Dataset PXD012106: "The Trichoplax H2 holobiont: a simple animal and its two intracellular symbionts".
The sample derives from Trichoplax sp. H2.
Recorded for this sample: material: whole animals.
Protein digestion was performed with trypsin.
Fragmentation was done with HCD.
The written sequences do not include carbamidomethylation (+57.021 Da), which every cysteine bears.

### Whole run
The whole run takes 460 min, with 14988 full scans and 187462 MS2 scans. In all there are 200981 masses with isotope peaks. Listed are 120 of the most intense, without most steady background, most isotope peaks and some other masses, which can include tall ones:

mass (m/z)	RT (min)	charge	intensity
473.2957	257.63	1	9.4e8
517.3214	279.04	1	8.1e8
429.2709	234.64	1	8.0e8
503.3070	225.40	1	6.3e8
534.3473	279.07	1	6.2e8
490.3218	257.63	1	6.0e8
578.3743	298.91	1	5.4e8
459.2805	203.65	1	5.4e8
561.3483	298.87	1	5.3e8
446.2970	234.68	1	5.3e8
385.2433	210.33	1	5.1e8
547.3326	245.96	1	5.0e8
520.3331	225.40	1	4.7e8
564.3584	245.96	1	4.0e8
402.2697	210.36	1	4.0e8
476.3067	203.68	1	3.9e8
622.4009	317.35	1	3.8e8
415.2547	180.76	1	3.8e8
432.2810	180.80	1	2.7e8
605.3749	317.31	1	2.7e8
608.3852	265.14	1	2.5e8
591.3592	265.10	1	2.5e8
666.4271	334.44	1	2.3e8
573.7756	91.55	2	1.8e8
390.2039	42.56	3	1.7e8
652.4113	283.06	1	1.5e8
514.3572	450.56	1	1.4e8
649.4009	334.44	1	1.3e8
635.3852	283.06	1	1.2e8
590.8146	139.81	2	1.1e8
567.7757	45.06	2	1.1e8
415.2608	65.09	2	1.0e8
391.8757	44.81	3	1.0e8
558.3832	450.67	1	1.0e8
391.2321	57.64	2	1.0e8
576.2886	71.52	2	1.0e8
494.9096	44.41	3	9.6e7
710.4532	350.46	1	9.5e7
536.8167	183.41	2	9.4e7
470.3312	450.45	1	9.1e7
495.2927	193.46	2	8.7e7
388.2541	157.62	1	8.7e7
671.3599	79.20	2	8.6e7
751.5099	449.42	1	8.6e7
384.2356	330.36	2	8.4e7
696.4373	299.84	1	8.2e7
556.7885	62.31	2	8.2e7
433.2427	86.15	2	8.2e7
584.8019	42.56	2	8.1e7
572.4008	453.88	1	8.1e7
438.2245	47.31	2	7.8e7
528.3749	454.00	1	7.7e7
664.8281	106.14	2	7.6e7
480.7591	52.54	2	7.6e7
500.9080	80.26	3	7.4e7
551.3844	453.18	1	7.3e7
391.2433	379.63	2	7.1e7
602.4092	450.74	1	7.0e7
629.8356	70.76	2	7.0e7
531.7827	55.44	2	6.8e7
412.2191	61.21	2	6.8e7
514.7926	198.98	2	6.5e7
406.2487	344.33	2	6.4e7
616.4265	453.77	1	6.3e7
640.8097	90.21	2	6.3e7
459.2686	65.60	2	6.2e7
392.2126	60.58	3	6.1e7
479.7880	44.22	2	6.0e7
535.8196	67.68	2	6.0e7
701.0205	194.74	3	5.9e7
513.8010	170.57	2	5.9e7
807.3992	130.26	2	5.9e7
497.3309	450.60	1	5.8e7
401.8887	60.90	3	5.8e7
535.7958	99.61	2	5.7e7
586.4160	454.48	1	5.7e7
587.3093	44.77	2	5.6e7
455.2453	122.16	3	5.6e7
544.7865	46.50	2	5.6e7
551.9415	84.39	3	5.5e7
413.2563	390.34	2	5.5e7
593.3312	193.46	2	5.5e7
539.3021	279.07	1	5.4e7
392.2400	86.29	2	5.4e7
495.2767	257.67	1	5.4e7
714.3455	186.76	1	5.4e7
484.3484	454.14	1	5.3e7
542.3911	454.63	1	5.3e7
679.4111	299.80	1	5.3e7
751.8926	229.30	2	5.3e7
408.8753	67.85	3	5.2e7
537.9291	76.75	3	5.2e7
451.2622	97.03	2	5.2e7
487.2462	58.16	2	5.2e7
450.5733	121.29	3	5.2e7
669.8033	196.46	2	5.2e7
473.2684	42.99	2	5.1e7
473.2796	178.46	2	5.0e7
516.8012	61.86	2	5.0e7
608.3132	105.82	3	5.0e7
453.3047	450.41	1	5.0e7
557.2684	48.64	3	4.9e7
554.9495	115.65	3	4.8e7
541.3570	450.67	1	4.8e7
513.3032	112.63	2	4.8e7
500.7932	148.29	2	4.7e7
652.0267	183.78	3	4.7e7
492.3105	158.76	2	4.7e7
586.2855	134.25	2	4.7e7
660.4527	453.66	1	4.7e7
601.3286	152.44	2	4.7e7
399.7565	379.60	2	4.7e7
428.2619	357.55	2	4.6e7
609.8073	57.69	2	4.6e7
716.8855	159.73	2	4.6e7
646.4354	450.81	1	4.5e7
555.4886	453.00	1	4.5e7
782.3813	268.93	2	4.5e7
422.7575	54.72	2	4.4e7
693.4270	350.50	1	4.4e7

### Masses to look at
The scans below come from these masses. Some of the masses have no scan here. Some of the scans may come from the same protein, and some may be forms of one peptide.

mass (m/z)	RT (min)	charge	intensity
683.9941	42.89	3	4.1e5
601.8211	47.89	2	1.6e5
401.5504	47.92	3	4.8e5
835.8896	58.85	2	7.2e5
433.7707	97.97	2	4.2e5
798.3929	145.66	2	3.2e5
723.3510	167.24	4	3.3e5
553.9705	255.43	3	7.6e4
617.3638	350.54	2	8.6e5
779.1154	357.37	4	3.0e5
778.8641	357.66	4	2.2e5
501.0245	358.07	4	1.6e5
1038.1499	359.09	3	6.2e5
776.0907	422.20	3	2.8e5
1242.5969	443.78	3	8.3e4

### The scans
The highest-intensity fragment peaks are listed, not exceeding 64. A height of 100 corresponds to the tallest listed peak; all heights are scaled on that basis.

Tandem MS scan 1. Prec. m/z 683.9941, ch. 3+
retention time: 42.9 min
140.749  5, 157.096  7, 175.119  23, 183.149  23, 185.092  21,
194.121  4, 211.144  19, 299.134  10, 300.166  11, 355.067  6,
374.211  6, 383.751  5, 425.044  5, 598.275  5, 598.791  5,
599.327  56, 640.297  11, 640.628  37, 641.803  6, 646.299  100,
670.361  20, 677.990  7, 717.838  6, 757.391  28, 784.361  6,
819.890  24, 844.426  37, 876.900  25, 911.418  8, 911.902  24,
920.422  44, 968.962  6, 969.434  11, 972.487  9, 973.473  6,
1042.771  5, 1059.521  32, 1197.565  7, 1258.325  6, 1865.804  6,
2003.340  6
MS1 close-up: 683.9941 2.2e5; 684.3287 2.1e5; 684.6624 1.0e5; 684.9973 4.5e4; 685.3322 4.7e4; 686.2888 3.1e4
Ion assignments: 157.10 internal PS-CO, 175.12 y1, 183.15 a2, 185.09 internal PS, 211.14 b2, 299.13 internal PSN, 300.17 y5^2, 374.21 y3, 598.28 b6, 598.79 y11^2, 599.33 y5, 646.30 y18^3, 670.36 y6, 677.99 precursor-H2O^3, 717.84 y13-H2O^2, 757.39 y7, 784.36 y14^2, 819.89 y15^2, 844.43 y8, 876.90 y16^2, 911.42 y17-H2O^2, 911.90 y17-NH3^2, 920.42 y17^2, 968.96 y18^2, 972.49 y9, 1059.52 y10
Assignment: LPSNADQQHSQSSAPQQAR (high)

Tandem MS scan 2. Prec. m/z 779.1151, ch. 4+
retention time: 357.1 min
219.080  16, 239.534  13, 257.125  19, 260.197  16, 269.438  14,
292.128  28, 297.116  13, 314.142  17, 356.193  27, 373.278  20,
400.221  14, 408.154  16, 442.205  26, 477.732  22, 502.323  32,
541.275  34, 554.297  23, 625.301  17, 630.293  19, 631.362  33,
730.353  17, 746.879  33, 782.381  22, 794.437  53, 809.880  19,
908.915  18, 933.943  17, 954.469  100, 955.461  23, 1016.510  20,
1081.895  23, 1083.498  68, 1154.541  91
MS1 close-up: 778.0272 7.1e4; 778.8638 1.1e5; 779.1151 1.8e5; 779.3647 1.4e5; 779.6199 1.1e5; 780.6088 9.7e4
Ion assignments: 257.13 internal QQ, 260.20 y2, 297.12 b3-NH3, 314.14 b3, 356.19 internal QQV, 373.28 y3, 400.22 internal EAKA, 442.21 b4, 477.73 y7^2, 502.32 y4, 541.28 b5, 625.30 b6-NH3, 631.36 y5, 782.38 b8-H2O, 794.44 y6, 908.92 b18^2, 954.47 y7, 1083.50 y8, 1154.54 y9
Assignment: ANQQVTSASSDEAKAEAQAAAECYEEIIK via the M+1 peak (fairly high)

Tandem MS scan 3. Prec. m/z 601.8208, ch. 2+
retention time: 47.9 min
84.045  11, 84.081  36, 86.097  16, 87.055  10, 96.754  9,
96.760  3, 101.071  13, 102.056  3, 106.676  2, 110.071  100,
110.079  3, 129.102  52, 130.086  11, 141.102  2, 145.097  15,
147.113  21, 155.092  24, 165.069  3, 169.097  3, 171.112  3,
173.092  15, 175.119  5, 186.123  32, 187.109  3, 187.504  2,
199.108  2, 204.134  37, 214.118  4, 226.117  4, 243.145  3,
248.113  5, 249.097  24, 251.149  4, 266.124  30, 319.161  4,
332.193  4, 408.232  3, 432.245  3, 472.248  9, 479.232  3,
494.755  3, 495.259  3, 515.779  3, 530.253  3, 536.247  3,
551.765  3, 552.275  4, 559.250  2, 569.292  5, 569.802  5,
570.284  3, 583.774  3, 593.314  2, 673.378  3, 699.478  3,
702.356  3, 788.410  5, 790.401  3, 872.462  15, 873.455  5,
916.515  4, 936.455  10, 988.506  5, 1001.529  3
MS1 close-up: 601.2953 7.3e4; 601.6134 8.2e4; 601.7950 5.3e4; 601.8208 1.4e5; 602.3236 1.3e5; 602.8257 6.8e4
Ion assignments: 84.05 immonium Q-NH3, 84.08 immonium K-NH3, 86.10 immonium L/I, 87.06 immonium N, 101.07 immonium Q, 129.10 y1-H2O, 130.09 y1-NH3, 145.10 a2, 147.11 y1, 173.09 b2, 186.12 y2-H2O, 187.11 y2-NH3, 204.13 y2, 319.16 y3, 432.25 y4, 515.78 y9^2, 530.25 b5, 593.31 precursor-NH3^2, 673.38 y6, 788.41 y7, 916.52 y8
Assignment: TANKDLQIDGK (high)

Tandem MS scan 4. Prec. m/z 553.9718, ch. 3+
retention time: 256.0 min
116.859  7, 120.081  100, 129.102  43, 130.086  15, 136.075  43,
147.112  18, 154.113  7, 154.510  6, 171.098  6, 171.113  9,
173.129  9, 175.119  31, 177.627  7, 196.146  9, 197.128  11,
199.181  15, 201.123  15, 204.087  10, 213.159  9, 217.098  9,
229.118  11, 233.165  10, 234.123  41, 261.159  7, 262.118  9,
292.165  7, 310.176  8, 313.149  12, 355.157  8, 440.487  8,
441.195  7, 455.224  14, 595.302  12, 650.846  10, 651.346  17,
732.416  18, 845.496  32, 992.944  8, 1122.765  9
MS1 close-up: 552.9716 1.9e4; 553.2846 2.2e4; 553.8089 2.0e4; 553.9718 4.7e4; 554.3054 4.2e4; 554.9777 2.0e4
Ion assignments: none
Assignment: no peptide assigned

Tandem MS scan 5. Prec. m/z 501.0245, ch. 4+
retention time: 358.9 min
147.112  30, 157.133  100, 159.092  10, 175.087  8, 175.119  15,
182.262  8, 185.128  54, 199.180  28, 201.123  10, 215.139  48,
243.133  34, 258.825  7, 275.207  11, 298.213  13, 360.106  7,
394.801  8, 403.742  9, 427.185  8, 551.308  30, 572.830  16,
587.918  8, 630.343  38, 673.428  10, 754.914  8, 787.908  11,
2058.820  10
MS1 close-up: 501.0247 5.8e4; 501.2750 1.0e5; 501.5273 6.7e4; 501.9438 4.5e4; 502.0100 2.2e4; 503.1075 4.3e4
Ion assignments: 147.11 y1, 157.13 a2, 185.13 b2, 215.14 internal LE-CO, 243.13 internal LE, 275.21 y2, 298.21 b3, 572.83 y10^2, 630.34 y11^2, 673.43 y6, 787.91 y14^2
Assignment: ALLESDIDDEVKAEVVKK (fairly high)

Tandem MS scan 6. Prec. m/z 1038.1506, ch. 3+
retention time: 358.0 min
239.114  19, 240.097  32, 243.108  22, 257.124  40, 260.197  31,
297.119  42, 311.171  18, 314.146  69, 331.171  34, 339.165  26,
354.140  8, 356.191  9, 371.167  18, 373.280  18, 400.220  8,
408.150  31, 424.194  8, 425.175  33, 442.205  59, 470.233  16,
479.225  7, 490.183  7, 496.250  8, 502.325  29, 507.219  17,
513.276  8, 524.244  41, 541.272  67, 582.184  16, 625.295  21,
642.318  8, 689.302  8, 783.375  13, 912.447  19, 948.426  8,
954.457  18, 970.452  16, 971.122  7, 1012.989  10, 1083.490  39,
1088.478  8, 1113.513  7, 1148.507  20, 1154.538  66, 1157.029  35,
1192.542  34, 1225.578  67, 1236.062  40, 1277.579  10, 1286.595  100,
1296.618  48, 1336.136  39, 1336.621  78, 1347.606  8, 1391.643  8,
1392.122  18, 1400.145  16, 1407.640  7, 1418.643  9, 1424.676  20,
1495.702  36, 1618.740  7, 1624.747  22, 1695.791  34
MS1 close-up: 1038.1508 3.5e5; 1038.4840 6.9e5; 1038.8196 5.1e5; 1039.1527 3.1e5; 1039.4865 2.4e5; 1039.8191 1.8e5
Ion assignments: 243.11 internal NQ, 257.12 internal QQ, 260.20 y2, 297.12 b3-NH3, 314.15 b3, 356.19 internal QQV, 371.17 internal NQQ, 373.28 y3, 400.22 internal EAKA, 424.19 b4-H2O, 425.18 b4-NH3, 442.21 b4, 470.23 internal NQQV, 502.33 y4, 513.28 a5, 524.24 b5-NH3, 541.27 b5, 582.18 internal ECYE, 625.30 b6-NH3, 642.32 b6, 783.38 b8-NH3, 912.45 y16^2, 954.46 y7, 1083.49 y8, 1113.51 y20^2, 1148.51 y21-NH3^2, 1154.54 y9, 1157.03 y21^2, 1192.54 y22^2, 1225.58 y10, 1236.06 y23^2, 1277.58 y24-H2O^2, 1286.60 y24^2, 1296.62 y11, 1336.14 y25^2, 1391.64 y26-NH3^2, 1400.15 y26^2, 1407.64 y12-NH3, 1424.68 y12, 1495.70 y13, 1624.75 y14, 1695.79 y15
Assignment: ANQQVTSASSDEAKAEAQAAAECYEEIIK (high)

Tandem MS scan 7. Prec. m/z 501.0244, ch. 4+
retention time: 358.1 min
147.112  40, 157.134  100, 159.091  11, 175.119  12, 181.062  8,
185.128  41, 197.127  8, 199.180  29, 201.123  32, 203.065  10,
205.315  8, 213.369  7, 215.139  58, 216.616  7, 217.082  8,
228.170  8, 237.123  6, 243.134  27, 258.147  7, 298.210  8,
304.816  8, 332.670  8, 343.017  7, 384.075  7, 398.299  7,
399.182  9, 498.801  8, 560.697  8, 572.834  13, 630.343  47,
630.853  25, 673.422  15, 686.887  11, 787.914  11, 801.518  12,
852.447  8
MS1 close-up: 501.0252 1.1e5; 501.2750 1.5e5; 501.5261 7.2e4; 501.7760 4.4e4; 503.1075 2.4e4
Same precursor as scan 5. The peaks in common include scan 5's b2, b3, y1, y6, y10^2, y11^2 and y14^2.
Ion assignments: 147.11 y1, 157.13 a2, 185.13 b2, 203.07 internal SD, 215.14 internal LE-CO, 217.08 internal ES, 228.17 internal VK, 243.13 internal LE, 298.21 b3, 572.83 y10^2, 630.34 y11^2, 673.42 y6, 686.89 y12^2, 787.91 y14^2, 801.52 y7
Assignment: ALLESDIDDEVKAEVVKK (high)

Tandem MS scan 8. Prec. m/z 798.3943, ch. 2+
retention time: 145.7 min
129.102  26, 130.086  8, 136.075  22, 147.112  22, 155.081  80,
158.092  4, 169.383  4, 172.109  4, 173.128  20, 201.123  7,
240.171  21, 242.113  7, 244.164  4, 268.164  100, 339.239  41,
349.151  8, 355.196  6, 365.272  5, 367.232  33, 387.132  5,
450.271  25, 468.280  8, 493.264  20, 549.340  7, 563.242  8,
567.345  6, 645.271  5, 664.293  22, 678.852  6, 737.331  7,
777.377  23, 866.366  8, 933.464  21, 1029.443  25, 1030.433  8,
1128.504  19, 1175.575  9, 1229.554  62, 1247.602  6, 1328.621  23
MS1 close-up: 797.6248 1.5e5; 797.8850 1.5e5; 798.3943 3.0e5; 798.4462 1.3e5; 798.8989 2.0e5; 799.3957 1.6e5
Ion assignments: 129.10 y1-H2O, 130.09 y1-NH3, 136.08 immonium Y, 147.11 y1, 155.08 b2, 173.13 internal VT-CO, 201.12 internal VT, 240.17 a3, 268.16 b3, 339.24 a4, 367.23 b4, 450.27 b5-H2O, 468.28 b5, 493.26 y5, 549.34 b6-H2O, 567.35 b6, 737.33 y7, 866.37 y8, 1029.44 y9, 1128.50 y10, 1229.55 y11, 1328.62 y12
Assignment: PGIVTVYEEDGTTSK (high)

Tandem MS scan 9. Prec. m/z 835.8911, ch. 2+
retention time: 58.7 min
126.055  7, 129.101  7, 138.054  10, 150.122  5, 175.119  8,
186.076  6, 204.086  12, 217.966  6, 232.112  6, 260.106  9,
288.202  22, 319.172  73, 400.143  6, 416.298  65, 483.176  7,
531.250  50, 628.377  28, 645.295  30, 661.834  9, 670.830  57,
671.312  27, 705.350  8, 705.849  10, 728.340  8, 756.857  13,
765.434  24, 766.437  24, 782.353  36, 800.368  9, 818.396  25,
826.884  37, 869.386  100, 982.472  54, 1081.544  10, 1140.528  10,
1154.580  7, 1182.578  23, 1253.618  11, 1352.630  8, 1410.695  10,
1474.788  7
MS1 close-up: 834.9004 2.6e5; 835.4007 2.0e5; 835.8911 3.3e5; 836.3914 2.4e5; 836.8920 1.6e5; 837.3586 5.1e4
Ion assignments: none
Assignment: unassigned

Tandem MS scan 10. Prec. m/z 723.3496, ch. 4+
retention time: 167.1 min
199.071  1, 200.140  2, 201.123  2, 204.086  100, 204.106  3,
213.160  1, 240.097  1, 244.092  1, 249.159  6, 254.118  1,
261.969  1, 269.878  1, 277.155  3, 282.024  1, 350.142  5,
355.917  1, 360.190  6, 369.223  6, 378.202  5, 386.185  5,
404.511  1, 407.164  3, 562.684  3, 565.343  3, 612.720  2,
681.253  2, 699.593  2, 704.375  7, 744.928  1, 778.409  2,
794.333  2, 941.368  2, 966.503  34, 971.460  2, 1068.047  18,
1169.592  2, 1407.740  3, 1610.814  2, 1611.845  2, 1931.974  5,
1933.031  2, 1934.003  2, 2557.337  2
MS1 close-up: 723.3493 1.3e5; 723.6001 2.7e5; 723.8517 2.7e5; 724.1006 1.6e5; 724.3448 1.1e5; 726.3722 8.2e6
Ion assignments: none
Assignment: no peptide assigned

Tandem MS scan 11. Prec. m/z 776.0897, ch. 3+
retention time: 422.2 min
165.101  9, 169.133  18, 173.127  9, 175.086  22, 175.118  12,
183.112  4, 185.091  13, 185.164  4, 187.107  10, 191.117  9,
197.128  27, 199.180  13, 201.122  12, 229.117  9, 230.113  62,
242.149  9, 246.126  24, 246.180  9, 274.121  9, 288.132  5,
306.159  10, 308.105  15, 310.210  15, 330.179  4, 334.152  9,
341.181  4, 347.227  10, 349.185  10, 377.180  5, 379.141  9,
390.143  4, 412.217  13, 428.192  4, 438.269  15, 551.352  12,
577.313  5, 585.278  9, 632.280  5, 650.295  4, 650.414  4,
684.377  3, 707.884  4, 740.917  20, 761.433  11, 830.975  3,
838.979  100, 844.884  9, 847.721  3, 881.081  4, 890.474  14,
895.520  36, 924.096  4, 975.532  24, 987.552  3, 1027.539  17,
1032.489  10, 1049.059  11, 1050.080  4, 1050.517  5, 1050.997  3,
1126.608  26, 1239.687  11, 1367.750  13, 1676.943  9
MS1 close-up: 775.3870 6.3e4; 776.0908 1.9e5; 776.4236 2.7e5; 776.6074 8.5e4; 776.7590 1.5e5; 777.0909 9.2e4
Ion assignments: 169.13 internal PV-CO, 173.13 internal TV-CO, 183.11 internal TV-H2O, 197.13 internal PV, 201.12 internal TV, 230.11 b3, 242.15 internal IQ, 246.13 internal CL-CO, 246.18 y2, 274.12 internal CL, 308.11 internal FC, 310.21 internal LPV, 347.23 y3, 349.19 a4, 377.18 b4, 379.14 internal AFC, 438.27 internal PVIQ, 551.35 internal PVIQI, 577.31 y5, 632.28 b6-H2O, 650.30 b6, 684.38 y12^2, 740.92 y13^2, 761.43 y7, 838.98 y15^2, 890.47 y8, 895.52 y16^2, 975.53 y17^2, 1027.54 y9, 1049.06 y18^2, 1126.61 y10, 1239.69 y11, 1367.75 y12, 1676.94 y15
Assignment: TGAFCLPVIQIVHEALTETVK (high)

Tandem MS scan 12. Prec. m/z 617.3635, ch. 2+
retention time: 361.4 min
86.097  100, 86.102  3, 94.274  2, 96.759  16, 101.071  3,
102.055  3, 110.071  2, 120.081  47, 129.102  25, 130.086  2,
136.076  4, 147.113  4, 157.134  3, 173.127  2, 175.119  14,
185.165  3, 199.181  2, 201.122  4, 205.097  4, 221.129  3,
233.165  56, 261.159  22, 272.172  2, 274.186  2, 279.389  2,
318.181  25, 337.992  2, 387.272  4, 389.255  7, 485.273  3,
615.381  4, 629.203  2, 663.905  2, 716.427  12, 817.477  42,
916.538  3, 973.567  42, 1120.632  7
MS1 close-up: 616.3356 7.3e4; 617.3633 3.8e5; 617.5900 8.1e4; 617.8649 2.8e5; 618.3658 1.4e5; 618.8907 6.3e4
Ion assignments: none
Assignment: none found

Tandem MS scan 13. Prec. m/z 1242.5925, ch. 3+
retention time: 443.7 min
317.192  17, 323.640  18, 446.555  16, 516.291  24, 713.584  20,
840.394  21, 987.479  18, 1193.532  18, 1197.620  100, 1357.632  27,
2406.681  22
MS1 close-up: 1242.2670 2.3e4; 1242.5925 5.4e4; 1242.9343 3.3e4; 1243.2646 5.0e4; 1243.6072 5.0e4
Ion assignments: 317.19 y3, 516.29 y5, 840.39 b8, 987.48 y9, 1197.62 y11, 1357.63 y12
Assignment: YFASSGNISVN(deam)ADSTVQILAEEACPLDQLDAQAAR (very low) or YFASSGNISVNADSTVQILAEEACPLDQLDAQAAR via the M+1 peak (very low) or YFASSGNISVNADSTVQ(deam)ILAEEACPLDQLDAQAAR (very low) or YFASSGN(deam)ISVNADSTVQILAEEACPLDQLDAQAAR (very low)
Deamidation and a 13C precursor both add about 1 Da.

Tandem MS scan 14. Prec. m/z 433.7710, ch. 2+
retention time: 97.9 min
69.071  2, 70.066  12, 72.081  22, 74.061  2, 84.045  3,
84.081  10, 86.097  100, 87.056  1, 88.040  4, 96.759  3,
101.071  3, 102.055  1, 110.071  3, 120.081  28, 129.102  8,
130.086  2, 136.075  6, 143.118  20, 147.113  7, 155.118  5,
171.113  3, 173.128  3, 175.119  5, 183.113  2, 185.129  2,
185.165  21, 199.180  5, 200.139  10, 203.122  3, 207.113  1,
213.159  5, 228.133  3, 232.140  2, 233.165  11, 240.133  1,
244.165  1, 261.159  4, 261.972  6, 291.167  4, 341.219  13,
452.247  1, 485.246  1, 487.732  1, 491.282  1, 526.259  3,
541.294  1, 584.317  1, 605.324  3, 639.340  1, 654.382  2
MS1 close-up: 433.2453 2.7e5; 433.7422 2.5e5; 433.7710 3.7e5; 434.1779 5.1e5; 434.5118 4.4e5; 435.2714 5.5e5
Ion assignments: 70.07 immonium P, 72.08 immonium V, 84.05 immonium E-H2O, 84.08 immonium K-NH3, 86.10 immonium L/I, 102.06 immonium E, 129.10 y1-H2O, 130.09 y1-NH3, 147.11 y1, 185.13 internal LA, 185.17 a2, 213.16 b2, 244.17 y2, 341.22 y3, 452.25 y4-H2O, 541.29 y5, 654.38 y6
Assignment: VILAEPPK (high)

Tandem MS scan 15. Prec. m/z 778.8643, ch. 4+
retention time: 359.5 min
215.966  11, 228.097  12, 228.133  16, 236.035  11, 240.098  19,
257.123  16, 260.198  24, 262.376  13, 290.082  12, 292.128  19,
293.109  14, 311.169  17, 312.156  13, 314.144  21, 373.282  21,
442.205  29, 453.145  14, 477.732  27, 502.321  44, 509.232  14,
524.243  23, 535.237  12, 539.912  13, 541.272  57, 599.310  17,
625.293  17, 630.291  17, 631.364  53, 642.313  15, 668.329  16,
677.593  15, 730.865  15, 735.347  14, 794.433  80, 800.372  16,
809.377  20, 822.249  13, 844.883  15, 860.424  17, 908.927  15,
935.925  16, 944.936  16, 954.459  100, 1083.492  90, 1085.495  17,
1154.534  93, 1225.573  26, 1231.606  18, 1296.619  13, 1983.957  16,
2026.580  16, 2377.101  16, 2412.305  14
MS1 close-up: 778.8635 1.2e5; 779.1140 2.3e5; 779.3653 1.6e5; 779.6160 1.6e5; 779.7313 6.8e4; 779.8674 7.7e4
Same neutral mass as scan 6, in a different charge state. Recurring here: that scan's y2, y3, y4, y7, y8, y9, y10 and y11.
Ion assignments: 228.13 internal QV, 257.12 internal QQ, 260.20 y2, 290.08 internal EC, 314.14 b3, 373.28 y3, 442.21 b4, 453.15 internal ECY, 477.73 y7^2, 502.32 y4, 524.24 b5-NH3, 535.24 internal YEEI, 541.27 b5, 625.29 b6-NH3, 631.36 y5, 642.31 b6, 794.43 y6, 800.37 b16-H2O^2, 809.38 b16^2, 844.88 b17^2, 908.93 b18^2, 935.93 b19-NH3^2, 954.46 y7, 1083.49 y8, 1154.53 y9, 1225.57 y10, 1296.62 y11
Assignment: ANQQVTSASSDEAKAEAQAAAECYEEIIK (high)

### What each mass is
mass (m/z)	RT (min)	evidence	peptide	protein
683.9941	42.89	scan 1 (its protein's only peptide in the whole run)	LPSNADQQHSQSSAPQQAR	OB domain-containing protein (B3RRX8) (rests on one peptide)
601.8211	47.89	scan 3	TANKDLQIDGK	Cytochrome P450 (B3RXL7)
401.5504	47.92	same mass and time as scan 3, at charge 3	TANKDLQIDGK	Cytochrome P450 (B3RXL7)
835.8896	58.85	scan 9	unlabelled	-
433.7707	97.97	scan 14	VILAEPPK	Cytochrome P450 (B3RXL7)
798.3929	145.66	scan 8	PGIVTVYEEDGTTSK	ATP synthase F(1) complex subunit delta, mitochondrial (B3S2H9)
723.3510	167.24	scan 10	unlabelled	-
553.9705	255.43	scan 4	unlabelled	-
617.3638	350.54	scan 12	unlabelled	-
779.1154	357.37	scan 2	ANQQVTSASSDEAKAEAQAAAECYEEIIK via the M+1 peak	ATP synthase F(1) complex subunit delta, mitochondrial (B3S2H9)
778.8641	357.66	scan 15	ANQQVTSASSDEAKAEAQAAAECYEEIIK	ATP synthase F(1) complex subunit delta, mitochondrial (B3S2H9)
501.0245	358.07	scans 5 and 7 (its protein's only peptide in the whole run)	ALLESDIDDEVKAEVVKK	Expressed protein (B3RYK2) (rests on one peptide)
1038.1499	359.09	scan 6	ANQQVTSASSDEAKAEAQAAAECYEEIIK	ATP synthase F(1) complex subunit delta, mitochondrial (B3S2H9)
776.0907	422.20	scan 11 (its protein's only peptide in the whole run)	TGAFCLPVIQIVHEALTETVK	ATP-dependent RNA helicase (B3RV64) (rests on one peptide)
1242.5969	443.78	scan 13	YFASSGNISVN(deam)ADSTVQILAEEACPLDQLDAQAAR (only a guess)	ATP synthase F(1) complex subunit delta, mitochondrial (B3S2H9), if the peptide is right

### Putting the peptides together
- Scans 2, 6, 8 and 15: 2 peptides of ATP synthase F(1) complex subunit delta, mitochondrial (TRIADDRAFT_64074, B3S2H9, Trichoplax adhaerens). These scans cover residues 78-92 and 133-161 of its 164 residues. Scan 13 may belong here too.
- Scans 3 and 14: 2 peptides of Cytochrome P450 (TRIADDRAFT_56254, B3RXL7, Trichoplax adhaerens). These scans cover residues 108-115 and 392-402 of its 510 residues.